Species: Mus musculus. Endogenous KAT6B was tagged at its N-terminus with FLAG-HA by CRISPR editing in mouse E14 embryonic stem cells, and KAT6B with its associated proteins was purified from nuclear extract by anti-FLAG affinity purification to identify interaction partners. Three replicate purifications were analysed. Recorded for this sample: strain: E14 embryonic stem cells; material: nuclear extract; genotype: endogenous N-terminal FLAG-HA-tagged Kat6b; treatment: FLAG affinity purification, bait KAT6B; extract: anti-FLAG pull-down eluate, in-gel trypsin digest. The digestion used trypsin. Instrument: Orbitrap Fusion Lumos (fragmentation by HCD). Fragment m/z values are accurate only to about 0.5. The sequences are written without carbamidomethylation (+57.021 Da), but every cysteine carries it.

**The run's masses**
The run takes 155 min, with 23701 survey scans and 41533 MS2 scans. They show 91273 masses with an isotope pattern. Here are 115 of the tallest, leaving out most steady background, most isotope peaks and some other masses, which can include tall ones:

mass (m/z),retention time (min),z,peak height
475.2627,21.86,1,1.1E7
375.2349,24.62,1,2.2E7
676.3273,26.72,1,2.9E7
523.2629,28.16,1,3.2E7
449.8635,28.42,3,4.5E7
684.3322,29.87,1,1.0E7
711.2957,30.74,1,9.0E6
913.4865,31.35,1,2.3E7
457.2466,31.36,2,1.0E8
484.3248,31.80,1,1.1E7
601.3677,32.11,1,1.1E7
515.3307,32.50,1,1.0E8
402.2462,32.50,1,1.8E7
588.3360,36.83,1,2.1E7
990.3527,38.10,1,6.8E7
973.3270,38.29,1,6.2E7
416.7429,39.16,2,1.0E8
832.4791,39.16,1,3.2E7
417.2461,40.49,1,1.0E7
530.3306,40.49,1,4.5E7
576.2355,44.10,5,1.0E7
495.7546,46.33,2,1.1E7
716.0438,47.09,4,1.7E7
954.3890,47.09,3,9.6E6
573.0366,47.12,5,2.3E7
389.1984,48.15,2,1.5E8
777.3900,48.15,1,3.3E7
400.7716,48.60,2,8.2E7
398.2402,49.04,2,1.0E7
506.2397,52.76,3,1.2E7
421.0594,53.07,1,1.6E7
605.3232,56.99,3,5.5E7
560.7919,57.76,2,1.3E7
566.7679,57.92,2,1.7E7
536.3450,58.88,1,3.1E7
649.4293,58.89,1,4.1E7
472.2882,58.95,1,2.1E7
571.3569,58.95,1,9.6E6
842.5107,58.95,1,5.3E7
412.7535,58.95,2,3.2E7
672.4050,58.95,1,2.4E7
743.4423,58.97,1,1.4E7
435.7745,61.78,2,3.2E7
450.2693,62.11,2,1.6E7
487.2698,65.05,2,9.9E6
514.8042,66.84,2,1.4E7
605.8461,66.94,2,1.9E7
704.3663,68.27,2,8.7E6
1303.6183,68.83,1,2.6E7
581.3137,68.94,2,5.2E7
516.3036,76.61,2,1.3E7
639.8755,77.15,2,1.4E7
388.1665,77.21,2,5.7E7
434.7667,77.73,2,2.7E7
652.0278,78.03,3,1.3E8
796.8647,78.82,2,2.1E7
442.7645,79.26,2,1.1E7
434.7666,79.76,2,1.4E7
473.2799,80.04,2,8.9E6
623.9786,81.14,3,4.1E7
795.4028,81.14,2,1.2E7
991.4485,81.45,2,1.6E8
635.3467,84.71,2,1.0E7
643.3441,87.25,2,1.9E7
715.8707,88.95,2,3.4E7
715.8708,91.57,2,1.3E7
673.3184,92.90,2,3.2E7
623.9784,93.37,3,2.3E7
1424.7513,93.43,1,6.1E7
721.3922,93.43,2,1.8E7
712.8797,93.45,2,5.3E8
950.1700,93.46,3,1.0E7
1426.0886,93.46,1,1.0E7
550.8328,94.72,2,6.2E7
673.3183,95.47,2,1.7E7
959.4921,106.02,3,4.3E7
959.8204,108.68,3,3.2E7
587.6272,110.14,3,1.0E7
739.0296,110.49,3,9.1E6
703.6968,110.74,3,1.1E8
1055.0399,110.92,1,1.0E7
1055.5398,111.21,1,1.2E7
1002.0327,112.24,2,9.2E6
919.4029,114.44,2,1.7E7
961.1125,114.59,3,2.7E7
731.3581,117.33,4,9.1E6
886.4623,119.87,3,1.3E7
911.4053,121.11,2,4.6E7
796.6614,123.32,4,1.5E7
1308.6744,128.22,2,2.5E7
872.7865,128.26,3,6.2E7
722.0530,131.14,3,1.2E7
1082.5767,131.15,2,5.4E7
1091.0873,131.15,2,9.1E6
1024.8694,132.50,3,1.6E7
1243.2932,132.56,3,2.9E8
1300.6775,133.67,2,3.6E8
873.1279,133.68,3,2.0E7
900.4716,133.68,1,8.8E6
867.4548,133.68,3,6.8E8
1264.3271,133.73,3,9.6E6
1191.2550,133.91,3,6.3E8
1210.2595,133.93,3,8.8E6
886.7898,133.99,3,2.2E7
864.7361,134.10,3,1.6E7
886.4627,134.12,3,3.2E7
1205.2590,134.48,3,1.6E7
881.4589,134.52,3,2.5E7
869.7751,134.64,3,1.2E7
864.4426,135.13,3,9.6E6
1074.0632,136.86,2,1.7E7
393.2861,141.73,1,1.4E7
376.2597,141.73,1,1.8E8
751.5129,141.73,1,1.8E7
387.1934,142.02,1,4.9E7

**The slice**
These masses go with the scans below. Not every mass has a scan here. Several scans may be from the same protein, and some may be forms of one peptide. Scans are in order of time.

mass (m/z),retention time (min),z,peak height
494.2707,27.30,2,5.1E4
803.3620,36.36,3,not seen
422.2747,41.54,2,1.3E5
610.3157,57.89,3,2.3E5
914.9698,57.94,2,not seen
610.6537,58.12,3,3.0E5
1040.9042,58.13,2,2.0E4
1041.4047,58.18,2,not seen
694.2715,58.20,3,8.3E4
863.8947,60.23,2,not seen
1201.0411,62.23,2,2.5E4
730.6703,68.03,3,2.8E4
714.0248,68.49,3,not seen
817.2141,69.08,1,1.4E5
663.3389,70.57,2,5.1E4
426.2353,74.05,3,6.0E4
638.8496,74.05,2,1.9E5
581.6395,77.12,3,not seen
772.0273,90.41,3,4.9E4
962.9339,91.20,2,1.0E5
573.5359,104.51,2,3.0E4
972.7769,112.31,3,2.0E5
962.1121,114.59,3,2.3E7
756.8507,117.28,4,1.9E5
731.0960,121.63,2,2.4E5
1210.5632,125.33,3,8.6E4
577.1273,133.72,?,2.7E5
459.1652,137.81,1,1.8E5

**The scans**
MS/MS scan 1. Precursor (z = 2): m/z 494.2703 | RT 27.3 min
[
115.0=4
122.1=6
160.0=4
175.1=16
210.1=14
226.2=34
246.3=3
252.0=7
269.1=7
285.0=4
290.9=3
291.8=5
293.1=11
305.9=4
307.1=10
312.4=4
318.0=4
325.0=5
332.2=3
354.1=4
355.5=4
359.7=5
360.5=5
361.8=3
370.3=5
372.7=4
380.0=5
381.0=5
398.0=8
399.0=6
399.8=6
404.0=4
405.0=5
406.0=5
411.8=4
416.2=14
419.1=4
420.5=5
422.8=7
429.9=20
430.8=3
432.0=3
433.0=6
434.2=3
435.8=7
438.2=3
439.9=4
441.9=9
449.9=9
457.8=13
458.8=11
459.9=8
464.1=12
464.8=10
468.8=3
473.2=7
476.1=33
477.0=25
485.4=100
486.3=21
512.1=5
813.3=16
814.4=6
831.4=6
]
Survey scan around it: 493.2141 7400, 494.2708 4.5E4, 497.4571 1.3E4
Fragment assignments: 175.1 [y1], 246.3 [y2], 813.3 [b8], 332.2 [a3], 485.4 [precursor-H2O++]
Sequence: [Acetyl]-MADVAVLAR
P(correct): 65%
Alternative assignments: none of these - 35%

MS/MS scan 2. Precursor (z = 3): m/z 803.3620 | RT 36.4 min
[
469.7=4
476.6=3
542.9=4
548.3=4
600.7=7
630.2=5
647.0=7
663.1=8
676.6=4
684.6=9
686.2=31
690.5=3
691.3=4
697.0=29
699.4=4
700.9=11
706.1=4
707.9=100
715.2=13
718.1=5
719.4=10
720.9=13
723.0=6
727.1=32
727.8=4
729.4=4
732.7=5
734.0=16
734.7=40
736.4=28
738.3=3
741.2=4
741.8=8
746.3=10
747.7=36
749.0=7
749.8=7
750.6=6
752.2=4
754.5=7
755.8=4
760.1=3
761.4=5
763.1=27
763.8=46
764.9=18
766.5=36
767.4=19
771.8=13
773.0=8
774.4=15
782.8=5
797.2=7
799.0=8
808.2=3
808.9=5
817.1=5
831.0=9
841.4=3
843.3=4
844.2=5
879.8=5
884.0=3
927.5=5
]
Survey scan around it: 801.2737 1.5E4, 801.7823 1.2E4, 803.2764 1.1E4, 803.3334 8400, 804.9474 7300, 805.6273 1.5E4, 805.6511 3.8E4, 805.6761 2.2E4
Fragment assignments: no ion series assigned
Sequence: unknown

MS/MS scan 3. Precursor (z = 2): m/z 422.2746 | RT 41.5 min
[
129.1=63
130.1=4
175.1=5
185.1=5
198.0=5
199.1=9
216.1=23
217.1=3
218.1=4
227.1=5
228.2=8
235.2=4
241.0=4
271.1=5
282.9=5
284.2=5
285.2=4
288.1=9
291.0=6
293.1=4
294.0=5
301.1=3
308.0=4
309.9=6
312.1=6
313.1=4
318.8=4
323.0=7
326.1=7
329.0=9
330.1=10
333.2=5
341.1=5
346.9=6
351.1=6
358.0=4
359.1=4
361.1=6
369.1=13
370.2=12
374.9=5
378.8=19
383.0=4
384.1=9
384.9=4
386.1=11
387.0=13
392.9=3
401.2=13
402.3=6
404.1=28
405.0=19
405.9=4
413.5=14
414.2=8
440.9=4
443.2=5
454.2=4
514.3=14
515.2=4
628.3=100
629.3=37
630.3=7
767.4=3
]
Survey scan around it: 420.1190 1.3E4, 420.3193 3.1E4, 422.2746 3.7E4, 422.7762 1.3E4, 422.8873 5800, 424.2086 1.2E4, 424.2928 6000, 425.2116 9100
Fragment assignments: 175.1 [y1], 288.1 [y2], 401.2 [y3], 514.3 [y4], 628.3 [y5], 378.8 [y6++], 216.1 [b2], 330.1 [b3], 443.2 [b4], 271.1 [y2-NH3], 384.1 [y3-NH3], 198.0 [b2-H2O], 199.1 [b2-NH3], 312.1 [b3-H2O], 413.5 [precursor-H2O++], 414.2 [precursor-NH3++], 515.2 [y4 iso1], 629.3 [y5 iso1]
Sequence: SKNILLR
P(correct): 90%

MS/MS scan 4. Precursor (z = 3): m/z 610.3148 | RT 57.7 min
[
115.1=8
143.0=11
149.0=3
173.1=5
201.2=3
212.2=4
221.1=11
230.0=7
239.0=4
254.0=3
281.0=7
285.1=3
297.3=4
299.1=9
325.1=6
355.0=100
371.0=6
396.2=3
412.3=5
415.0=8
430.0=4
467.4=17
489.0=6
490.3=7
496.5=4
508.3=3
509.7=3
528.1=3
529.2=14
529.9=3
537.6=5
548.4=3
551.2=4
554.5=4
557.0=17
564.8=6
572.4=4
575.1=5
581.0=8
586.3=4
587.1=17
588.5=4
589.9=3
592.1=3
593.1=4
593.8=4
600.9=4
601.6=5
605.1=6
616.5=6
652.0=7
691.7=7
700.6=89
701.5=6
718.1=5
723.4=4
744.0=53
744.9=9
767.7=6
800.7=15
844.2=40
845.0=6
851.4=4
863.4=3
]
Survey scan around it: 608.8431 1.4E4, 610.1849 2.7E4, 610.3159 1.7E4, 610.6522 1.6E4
Fragment assignments: 508.3 [y4], 723.4 [y6], 851.4 [y7], 700.6 [y13++], 467.4 [y13+++], 744.0 [y14++], 800.7 [y15++], 844.2 [y16++], 587.1 [y17+++], 143.0 [b2], 230.0 [b3], 557.0 [y16-H2O+++], 115.1 [a2]
Sequence: AASLSPAAATHQSQIYGR
P(correct): 99%

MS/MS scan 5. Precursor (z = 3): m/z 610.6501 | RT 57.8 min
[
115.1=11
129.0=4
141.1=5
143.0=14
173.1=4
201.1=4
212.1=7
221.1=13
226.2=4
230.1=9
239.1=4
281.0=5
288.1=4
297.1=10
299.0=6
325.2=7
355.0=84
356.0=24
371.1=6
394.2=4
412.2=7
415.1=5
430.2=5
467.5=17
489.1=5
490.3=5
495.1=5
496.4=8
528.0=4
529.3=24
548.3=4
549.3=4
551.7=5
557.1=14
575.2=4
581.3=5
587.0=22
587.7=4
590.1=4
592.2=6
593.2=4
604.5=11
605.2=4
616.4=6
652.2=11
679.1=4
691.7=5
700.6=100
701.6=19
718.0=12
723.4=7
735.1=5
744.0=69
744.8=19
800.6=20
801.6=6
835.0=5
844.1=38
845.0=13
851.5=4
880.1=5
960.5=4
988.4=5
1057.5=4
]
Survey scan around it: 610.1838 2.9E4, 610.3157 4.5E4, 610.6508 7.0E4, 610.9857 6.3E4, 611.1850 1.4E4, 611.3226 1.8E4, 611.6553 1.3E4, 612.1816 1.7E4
Fragment assignments: 723.4 [y6], 851.5 [y7], 988.4 [y8], 616.4 [y11++], 700.6 [y13++], 467.5 [y13+++], 744.0 [y14++], 496.4 [y14+++], 800.6 [y15++], 844.1 [y16++], 587.0 [y17+++], 143.0 [b2], 230.1 [b3], 430.2 [b5], 718.0 [b15++], 557.1 [y16-H2O+++], 212.1 [b3-H2O], 325.2 [b4-H2O], 960.5 [b11-H2O], 115.1 [a2], 652.2 [y12++ or b14-H2O++], 604.5 [precursor-H2O+++]
Sequence: AASLSPAAATHQSQIYGR picked at isotope +1
P(correct): 99%

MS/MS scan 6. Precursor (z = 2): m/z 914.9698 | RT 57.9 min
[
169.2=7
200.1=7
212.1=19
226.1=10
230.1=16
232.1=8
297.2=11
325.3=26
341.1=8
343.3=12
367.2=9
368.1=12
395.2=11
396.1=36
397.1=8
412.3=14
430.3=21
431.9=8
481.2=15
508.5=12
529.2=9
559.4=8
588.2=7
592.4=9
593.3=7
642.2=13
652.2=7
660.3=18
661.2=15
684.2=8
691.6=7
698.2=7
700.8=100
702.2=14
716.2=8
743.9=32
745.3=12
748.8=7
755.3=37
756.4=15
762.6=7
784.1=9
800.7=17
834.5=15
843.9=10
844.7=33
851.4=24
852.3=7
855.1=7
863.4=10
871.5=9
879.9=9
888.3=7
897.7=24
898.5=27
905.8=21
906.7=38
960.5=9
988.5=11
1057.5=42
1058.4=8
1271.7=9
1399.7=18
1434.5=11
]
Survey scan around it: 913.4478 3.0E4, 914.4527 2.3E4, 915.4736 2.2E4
The same neutral mass as scan 4, in a different charge state and at about the same time. Shared peaks include scan 4's b3, y7, y13++, y14++, y15++ and y16++.
Fragment assignments: 232.1 [y2], 395.2 [y3], 851.4 [y7], 988.5 [y8], 1399.7 [y13], 700.8 [y13++], 743.9 [y14++], 800.7 [y15++], 843.9 [y16++], 230.1 [b3], 343.3 [b4], 430.3 [b5], 1434.5 [b15], 691.6 [y13-H2O++], 212.1 [b3-H2O], 325.3 [b4-H2O], 412.3 [b5-H2O], 960.5 [b11-H2O], 905.8 [precursor-H2O++], 852.3 [y7 iso1]
Sequence: AASLSPAAATHQSQIYGR
P(correct): 99%

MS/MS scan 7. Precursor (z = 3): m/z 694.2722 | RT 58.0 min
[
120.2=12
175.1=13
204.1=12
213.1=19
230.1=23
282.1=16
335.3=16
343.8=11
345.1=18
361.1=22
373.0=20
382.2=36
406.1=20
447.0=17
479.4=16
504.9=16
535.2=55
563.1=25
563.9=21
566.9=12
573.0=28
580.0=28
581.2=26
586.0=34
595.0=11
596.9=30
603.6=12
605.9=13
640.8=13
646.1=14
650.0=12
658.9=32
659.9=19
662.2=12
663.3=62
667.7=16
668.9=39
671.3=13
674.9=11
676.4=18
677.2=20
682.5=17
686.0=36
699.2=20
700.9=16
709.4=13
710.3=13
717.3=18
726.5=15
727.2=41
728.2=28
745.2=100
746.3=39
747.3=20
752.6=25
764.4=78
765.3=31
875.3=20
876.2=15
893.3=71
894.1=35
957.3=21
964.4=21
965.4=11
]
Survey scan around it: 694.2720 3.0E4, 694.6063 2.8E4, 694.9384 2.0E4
Fragment assignments: 175.1 [y1], 335.3 [y2], 406.1 [y3], 535.2 [y4], 663.3 [y5], 764.4 [y6], 893.3 [y7], 964.4 [y8], 668.9 [y11++], 382.2 [b3], 745.2 [b6], 957.3 [b8], 479.4 [b8++], 595.0 [b10++], 875.3 [y7-H2O], 700.9 [b12-H2O++], 717.3 [a6], 120.2 [imm. F], 746.3 [b6 iso1], 765.3 [y6 iso1], 894.1 [y7 iso1], 965.4 [y8 iso1]
Sequence: EHDDTFPDCAETQEACR
P(correct): 99%

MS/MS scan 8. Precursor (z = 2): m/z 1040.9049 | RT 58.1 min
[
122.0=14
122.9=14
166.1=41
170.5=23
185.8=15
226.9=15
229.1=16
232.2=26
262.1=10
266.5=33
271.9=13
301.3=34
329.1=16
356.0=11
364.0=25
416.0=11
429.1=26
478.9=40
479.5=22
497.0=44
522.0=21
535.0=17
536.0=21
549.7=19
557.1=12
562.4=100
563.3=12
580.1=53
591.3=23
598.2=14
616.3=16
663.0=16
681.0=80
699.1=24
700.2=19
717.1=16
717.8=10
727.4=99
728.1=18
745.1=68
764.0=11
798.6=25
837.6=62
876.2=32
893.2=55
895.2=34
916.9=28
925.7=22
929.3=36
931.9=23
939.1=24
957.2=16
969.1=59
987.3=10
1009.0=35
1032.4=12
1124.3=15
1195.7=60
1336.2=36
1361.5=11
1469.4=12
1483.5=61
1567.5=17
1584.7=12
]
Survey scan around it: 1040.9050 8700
The same neutral mass as scan 7, in a different charge state and at about the same time. Recurring here: that scan's b6, b8, y4, y5 and y7.
Fragment assignments: 535.0 [y4], 663.0 [y5], 893.2 [y7], 1124.3 [y9], 1483.5 [y12], 497.0 [b4], 598.2 [b5], 745.1 [b6], 957.2 [b8], 1567.5 [y13-NH3], 364.0 [b3-H2O], 580.1 [b5-H2O], 939.1 [b8-H2O], 717.1 [a6]
Sequence: EHDDTFPDCAETQEACR
P(correct): 99%

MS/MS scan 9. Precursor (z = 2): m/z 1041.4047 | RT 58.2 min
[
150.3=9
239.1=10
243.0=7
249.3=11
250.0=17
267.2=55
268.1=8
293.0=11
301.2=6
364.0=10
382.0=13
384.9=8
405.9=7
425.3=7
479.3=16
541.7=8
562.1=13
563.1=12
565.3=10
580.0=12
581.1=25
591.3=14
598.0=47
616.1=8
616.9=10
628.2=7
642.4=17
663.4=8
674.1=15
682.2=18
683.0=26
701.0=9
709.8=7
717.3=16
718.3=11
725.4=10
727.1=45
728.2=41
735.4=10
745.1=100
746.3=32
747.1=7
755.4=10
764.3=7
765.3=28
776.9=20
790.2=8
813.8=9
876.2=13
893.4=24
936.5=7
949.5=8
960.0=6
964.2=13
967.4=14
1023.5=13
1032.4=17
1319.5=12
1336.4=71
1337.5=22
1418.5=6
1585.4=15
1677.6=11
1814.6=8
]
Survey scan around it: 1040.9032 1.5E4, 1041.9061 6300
Fragment assignments: 405.9 [y3], 764.3 [y6], 893.4 [y7], 964.2 [y8], 1336.4 [y11], 1814.6 [y15], 267.2 [b2], 382.0 [b3], 598.0 [b5], 745.1 [b6], 479.3 [b8++], 1418.5 [b12], 709.8 [b12++], 876.2 [y7-NH3], 967.4 [y16-H2O++], 250.0 [b2-NH3], 364.0 [b3-H2O], 580.0 [b5-H2O], 727.1 [b6-H2O], 239.1 [a2], 746.3 [b6 iso1], 1337.5 [y11 iso1]
Sequence: EHDDTFPDCAETQEACR picked at isotope +1
P(correct): 98%

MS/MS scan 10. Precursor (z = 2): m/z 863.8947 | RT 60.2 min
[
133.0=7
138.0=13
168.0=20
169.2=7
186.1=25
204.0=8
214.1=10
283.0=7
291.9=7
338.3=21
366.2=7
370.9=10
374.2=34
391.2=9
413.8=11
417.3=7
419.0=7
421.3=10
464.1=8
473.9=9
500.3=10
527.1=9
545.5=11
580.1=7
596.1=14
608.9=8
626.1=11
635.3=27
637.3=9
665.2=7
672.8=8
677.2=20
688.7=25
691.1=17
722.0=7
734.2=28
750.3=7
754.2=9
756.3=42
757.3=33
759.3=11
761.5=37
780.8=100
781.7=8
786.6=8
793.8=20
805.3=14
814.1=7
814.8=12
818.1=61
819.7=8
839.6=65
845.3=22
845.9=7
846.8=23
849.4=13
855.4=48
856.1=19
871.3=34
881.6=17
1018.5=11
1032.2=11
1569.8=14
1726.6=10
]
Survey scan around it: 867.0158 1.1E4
Fragment assignments: 635.3 [y5], 734.2 [y6], 871.3 [y7], 1018.5 [y8], 545.5 [y9++], 596.1 [y10++], 814.8 [y13++], 214.1 [b2], 805.3 [y13-H2O++], 691.1 [b6-H2O], 186.1 [a2], 374.2 [y3 or b3], 677.2 [y11++ or b11++]
Sequence: VNCYTAFHVTCAQR
P(correct): 99%

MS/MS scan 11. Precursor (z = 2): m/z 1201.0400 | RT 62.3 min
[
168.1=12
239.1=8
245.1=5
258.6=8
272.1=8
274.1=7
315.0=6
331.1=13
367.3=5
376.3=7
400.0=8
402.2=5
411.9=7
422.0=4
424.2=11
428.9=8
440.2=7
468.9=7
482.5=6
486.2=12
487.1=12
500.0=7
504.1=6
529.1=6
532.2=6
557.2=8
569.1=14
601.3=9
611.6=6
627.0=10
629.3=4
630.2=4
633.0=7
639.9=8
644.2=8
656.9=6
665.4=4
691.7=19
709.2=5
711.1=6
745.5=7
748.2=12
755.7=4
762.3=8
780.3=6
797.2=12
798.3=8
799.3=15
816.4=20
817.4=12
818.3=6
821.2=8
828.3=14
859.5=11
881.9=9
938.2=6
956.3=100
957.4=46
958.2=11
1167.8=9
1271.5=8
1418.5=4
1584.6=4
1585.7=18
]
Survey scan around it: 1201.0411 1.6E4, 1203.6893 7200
Fragment assignments: 376.3 [y3], 504.1 [y4], 762.3 [y6], 859.5 [y7], 956.3 [y8], 1271.5 [y11], 1584.6 [y14], 828.3 [y15++], 486.2 [b5], 644.2 [b7], 816.4 [b9], 569.1 [b6-H2O], 817.4 [b9 iso1], 957.4 [y8 iso1]
Sequence: ELAGDTGTAPESDAEPPEEQTQK picked at isotope +1
P(correct): 99%

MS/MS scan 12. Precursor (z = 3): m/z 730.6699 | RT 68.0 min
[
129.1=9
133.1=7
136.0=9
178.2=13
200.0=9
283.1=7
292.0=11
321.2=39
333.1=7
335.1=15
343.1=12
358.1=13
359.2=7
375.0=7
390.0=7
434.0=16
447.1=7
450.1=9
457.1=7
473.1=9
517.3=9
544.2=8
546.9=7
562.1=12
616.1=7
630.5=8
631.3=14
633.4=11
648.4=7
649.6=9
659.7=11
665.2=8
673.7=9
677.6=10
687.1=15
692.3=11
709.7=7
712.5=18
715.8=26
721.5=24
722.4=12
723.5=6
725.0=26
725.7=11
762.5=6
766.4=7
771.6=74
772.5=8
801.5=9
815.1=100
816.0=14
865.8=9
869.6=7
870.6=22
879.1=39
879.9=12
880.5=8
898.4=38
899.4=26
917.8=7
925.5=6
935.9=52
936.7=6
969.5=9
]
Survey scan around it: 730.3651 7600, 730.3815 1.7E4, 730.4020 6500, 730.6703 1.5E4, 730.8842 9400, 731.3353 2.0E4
Fragment assignments: 358.1 [y3], 631.3 [y5], 771.6 [y13++], 815.1 [y14++], 879.1 [y15++], 935.9 [y16++], 677.6 [y17+++], 321.2 [b2], 434.0 [b3], 562.1 [b4], 129.1 [y1-H2O], 762.5 [y13-H2O++], 133.1 [a1], 725.0 [precursor-H2O+++]
Sequence: CCLQSPSRPVDCVLCPNK
P(correct): 90%

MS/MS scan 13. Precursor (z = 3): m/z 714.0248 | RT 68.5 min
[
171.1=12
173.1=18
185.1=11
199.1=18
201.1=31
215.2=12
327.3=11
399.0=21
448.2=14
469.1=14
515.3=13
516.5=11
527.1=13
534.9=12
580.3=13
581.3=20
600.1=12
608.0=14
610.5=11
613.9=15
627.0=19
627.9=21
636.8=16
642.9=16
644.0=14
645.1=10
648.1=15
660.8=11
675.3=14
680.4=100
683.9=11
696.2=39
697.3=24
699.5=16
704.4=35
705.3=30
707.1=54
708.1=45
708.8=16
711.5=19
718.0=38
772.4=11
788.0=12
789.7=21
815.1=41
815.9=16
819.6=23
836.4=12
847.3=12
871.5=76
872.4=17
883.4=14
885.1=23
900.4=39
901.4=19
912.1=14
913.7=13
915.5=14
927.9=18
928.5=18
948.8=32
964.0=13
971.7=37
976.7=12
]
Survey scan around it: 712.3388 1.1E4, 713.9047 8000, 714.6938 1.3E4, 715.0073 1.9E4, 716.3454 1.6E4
Fragment assignments: 772.4 [y16++], 836.4 [y18++], 171.1 [b2], 327.3 [b3], 469.1 [b5], 883.4 [b11], 815.1 [b18++], 900.4 [b20++], 948.8 [b21++]
Sequence: GIRAAGAGASAPSTQATCNGPPK
P(correct): 45%
Alternative assignments: TPSLITDYREYHTDTTVK - 15%; none of these - 40%
More than one peptide fits the precursor and some of the fragments.

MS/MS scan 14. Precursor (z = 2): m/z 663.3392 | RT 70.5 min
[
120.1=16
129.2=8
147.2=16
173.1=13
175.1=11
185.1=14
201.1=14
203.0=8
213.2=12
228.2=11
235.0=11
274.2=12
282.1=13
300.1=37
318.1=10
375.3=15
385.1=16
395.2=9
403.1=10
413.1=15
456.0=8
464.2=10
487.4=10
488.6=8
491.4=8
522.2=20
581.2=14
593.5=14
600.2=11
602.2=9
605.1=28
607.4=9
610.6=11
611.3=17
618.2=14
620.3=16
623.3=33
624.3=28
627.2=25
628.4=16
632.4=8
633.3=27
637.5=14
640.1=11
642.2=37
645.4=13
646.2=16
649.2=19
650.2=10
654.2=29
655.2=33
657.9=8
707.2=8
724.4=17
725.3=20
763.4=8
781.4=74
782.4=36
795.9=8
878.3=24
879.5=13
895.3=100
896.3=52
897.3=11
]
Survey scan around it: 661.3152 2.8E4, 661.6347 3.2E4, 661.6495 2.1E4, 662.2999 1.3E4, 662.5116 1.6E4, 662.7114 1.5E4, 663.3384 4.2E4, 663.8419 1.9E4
Fragment assignments: 175.1 [y1], 274.2 [y2], 375.3 [y3], 522.2 [y4], 623.3 [y5], 724.4 [y6], 781.4 [y7], 895.3 [y8], 318.1 [b3], 602.2 [b6], 763.4 [y7-H2O], 878.3 [y8-NH3], 300.1 [b3-H2O], 413.1 [b4-H2O], 203.0 [a2], 403.1 [a4], 654.2 [precursor-H2O++], 655.2 [precursor-NH3++], 120.1 [imm. F], 782.4 [y7 iso1], 879.5 [y8-NH3 iso1], 896.3 [y8 iso1]
Sequence: ETSLNGTTFTVR
P(correct): 99%

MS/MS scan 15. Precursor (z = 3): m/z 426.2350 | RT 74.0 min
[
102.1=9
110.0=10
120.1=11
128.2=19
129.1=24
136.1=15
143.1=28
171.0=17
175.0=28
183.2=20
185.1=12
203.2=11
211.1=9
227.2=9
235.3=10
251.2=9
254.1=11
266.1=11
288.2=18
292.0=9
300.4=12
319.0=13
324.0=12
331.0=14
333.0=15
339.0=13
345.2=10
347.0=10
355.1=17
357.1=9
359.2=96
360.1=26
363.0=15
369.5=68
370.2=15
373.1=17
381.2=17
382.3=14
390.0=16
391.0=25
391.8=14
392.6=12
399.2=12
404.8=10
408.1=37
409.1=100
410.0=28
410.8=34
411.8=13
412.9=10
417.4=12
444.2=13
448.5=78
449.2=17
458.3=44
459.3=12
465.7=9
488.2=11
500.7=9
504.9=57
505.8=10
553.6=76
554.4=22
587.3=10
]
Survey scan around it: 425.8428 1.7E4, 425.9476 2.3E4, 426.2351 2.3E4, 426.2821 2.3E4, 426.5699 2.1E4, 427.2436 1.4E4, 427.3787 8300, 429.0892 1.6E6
Fragment assignments: 175.0 [y1], 458.3 [y4], 185.1 [b2], 288.2 [b6++], 359.2 [y3 or b4], 120.1 [imm. F], 459.3 [y4 iso1]
Sequence: LASSDTFPVIAR
P(correct): 90%

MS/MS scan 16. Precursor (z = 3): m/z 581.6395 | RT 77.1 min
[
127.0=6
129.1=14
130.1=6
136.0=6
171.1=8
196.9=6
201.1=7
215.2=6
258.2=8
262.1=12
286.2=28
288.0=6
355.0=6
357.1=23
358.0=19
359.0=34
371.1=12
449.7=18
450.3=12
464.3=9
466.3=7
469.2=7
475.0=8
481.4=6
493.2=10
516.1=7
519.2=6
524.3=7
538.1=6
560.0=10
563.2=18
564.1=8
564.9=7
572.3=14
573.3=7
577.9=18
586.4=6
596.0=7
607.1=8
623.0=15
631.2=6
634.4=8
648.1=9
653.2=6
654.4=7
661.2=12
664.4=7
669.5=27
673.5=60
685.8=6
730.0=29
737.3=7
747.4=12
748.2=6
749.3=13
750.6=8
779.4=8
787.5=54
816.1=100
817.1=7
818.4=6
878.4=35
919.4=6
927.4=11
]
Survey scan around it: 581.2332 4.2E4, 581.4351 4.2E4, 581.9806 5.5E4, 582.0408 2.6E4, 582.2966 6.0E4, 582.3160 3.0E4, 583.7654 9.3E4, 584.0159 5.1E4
Fragment assignments: no ion series assigned
Sequence: no confident match

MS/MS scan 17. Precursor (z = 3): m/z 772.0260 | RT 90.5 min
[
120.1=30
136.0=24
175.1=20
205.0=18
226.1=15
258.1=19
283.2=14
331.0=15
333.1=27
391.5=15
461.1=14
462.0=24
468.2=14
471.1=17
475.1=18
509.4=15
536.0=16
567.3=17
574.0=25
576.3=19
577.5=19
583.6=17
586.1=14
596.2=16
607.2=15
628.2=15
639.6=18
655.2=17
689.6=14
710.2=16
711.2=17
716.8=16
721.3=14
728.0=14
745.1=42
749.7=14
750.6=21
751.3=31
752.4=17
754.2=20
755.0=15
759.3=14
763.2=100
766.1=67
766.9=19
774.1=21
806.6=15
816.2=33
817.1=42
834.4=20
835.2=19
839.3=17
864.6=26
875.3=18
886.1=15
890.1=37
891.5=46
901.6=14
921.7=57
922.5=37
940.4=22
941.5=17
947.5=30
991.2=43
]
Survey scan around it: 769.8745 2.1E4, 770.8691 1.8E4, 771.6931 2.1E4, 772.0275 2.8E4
Fragment assignments: 921.7 [y9], 574.0 [y11++], 816.2 [y16++], 890.1 [y17++], 947.5 [y18++], 991.2 [y19++], 205.0 [b2], 333.1 [b3], 745.1 [b14++], 721.3 [b7-H2O], 766.1 [precursor-H2O+++], 120.1 [imm. F], 136.0 [imm. Y]
Sequence: M[Oxidation]GQSDFGAGHYPQPSATFSLAK picked at isotope +1
P(correct): 99%

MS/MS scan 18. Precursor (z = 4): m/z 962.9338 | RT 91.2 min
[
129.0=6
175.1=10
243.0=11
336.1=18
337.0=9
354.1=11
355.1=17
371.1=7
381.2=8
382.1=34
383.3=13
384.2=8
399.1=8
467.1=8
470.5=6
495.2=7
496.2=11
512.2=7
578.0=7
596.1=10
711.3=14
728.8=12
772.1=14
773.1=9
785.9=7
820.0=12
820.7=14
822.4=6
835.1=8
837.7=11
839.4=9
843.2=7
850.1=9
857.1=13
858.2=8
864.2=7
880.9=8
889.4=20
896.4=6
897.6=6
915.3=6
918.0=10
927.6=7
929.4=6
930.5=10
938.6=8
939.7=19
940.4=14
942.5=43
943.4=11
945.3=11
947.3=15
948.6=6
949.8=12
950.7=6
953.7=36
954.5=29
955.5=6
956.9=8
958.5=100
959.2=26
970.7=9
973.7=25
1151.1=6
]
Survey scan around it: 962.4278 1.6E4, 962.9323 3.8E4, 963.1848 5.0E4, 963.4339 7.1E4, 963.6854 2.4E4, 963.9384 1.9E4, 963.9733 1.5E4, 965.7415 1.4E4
Fragment assignments: no ion series assigned
Sequence: not identified

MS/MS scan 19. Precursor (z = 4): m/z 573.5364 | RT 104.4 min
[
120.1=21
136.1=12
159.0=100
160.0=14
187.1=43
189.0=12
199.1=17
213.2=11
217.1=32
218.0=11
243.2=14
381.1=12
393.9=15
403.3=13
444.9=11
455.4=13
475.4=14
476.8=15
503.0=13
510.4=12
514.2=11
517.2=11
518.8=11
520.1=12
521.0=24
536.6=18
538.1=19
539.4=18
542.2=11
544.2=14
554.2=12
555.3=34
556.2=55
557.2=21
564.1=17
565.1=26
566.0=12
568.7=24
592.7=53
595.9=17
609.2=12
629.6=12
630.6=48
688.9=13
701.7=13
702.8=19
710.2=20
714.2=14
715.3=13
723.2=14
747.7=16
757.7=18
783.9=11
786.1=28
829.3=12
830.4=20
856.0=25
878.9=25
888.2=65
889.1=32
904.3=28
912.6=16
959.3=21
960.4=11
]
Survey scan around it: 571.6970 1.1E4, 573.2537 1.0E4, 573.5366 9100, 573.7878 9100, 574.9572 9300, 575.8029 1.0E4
Fragment assignments: no ion series assigned
Sequence: unknown

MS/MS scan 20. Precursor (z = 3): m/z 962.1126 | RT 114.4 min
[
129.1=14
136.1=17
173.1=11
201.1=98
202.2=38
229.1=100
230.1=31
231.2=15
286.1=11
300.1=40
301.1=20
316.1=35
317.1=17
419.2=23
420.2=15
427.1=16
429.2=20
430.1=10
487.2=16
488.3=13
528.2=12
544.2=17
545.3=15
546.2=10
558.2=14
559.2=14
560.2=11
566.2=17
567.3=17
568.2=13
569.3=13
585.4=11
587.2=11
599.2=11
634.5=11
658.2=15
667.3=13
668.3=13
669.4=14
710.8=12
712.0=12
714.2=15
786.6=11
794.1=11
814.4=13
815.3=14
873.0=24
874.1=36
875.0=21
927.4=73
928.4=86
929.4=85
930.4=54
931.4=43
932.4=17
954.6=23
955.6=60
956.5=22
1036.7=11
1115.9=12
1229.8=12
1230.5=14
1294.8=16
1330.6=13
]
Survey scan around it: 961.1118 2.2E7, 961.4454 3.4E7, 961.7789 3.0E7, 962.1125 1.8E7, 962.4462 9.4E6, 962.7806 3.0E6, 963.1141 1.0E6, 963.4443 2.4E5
Fragment assignments: no ion series assigned
Sequence: no reliable match

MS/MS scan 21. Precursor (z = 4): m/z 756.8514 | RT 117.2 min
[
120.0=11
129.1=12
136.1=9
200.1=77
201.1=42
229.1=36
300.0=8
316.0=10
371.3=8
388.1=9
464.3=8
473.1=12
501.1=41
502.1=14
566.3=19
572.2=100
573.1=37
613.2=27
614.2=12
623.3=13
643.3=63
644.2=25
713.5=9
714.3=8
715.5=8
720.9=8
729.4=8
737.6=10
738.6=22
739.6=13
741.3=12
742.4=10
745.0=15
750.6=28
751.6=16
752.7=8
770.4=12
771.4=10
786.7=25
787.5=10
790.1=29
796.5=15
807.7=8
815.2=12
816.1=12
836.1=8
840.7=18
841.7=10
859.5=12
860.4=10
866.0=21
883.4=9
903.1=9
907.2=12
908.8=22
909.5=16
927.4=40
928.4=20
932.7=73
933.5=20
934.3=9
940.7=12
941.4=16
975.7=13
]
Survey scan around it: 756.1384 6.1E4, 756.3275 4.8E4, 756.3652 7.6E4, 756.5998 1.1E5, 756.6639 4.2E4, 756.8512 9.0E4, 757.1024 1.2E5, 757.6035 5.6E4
Fragment assignments: no ion series assigned
Sequence: unassigned

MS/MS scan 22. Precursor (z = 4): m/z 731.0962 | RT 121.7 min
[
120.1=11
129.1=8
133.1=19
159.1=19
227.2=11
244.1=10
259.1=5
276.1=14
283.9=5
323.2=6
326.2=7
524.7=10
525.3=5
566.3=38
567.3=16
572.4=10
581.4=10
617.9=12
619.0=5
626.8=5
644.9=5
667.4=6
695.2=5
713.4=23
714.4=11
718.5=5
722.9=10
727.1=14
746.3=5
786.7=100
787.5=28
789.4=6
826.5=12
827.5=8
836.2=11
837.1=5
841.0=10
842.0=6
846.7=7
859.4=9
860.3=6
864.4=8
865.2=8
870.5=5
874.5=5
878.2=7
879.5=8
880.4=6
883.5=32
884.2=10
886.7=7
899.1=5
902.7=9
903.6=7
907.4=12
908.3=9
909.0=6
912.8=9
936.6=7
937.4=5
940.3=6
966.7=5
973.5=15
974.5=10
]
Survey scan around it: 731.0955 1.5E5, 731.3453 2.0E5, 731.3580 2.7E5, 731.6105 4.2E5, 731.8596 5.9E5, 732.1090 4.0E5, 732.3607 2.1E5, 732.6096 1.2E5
Fragment assignments: no ion series assigned
Sequence: no reliable match

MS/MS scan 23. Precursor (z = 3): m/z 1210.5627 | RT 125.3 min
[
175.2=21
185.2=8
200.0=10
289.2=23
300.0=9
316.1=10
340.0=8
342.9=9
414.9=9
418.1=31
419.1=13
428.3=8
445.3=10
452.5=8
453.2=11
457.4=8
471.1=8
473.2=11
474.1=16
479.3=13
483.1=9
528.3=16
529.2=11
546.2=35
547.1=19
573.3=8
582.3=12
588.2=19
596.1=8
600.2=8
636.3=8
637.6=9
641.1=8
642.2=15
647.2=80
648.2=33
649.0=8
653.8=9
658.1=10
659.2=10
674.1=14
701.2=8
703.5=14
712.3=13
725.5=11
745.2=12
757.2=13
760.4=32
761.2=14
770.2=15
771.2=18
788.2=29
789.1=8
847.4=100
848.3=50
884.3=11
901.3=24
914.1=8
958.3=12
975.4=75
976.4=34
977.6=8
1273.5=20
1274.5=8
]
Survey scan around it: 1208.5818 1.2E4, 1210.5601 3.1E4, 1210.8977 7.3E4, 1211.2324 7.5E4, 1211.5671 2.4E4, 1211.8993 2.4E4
Fragment assignments: 175.2 [y1], 289.2 [y2], 418.1 [y3], 546.2 [y4], 647.2 [y5], 760.4 [y6], 847.4 [y7], 975.4 [y8], 573.3 [y10++], 1273.5 [y11], 473.2 [b5], 588.2 [b6], 659.2 [b7], 788.2 [b8], 901.3 [b9], 528.3 [y4-H2O], 958.3 [y8-NH3], 300.0 [b3-NH3], 641.1 [b7-H2O], 642.2 [b7-NH3], 770.2 [b8-H2O], 771.2 [b8-NH3], 884.3 [b9-NH3], 648.2 [y5 iso1], 761.2 [y6 iso1], 789.1 [b8 iso1], 848.3 [y7 iso1], 976.4 [y8 iso1], 1274.5 [y11 iso1]
Sequence: NSDGVDAELEEGGPAAVEIDSETAQAVQSLTQENR
P(correct): 90%

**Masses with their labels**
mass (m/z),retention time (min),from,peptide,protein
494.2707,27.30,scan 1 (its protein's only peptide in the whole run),[Acetyl]-MADVAVLAR (uncertain),"Zbtb11, if the peptide is right (rests on one peptide)"
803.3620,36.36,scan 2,unknown,-
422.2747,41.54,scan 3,SKNILLR,-
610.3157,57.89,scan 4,AASLSPAAATHQSQIYGR,Kat6b
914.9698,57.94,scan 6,AASLSPAAATHQSQIYGR,Kat6b
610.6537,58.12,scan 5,AASLSPAAATHQSQIYGR picked at isotope +1,Kat6b
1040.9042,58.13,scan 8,EHDDTFPDCAETQEACR,Kat6b
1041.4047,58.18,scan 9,EHDDTFPDCAETQEACR picked at isotope +1,Kat6b
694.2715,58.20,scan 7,EHDDTFPDCAETQEACR,Kat6b
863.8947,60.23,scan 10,VNCYTAFHVTCAQR,Brpf3
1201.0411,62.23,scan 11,ELAGDTGTAPESDAEPPEEQTQK picked at isotope +1,Kat6b
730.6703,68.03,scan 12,CCLQSPSRPVDCVLCPNK,Brpf3
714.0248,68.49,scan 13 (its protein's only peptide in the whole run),GIRAAGAGASAPSTQATCNGPPK (only a guess),"Lrch4, if the peptide is right (rests on one peptide)"
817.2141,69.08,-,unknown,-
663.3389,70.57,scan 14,ETSLNGTTFTVR,Brpf3
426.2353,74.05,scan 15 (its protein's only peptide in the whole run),LASSDTFPVIAR,Cdkn1c (rests on one peptide)
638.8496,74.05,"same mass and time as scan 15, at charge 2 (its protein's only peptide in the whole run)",LASSDTFPVIAR,Cdkn1c (rests on one peptide)
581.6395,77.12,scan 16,unknown,-
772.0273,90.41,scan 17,M[Oxidation]GQSDFGAGHYPQPSATFSLAK picked at isotope +1,Kat6b
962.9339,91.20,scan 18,unknown,-
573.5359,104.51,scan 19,unknown,-
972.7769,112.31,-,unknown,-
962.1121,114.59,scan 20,unknown,-
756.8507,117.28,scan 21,unknown,-
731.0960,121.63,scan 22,unknown,-
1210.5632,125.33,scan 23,NSDGVDAELEEGGPAAVEIDSETAQAVQSLTQENR,Kat6b
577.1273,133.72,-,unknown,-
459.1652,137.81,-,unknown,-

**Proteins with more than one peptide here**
- Scans 4, 5, 6, 7, 8, 9, 11, 17 and 23: 5 peptides of Histone acetyltransferase KAT6B (Kat6b, Q8BRB7). These scans cover residues 1291-1313, 1318-1369, 1597-1618 and 1728-1745 of its 1872 residues.
- Scans 10, 12 and 14: 3 peptides of Bromodomain and PHD finger-containing protein 3 (Brpf3, B2KF05). These scans cover residues 258-275, 342-355 and 367-378 of its 1204 residues.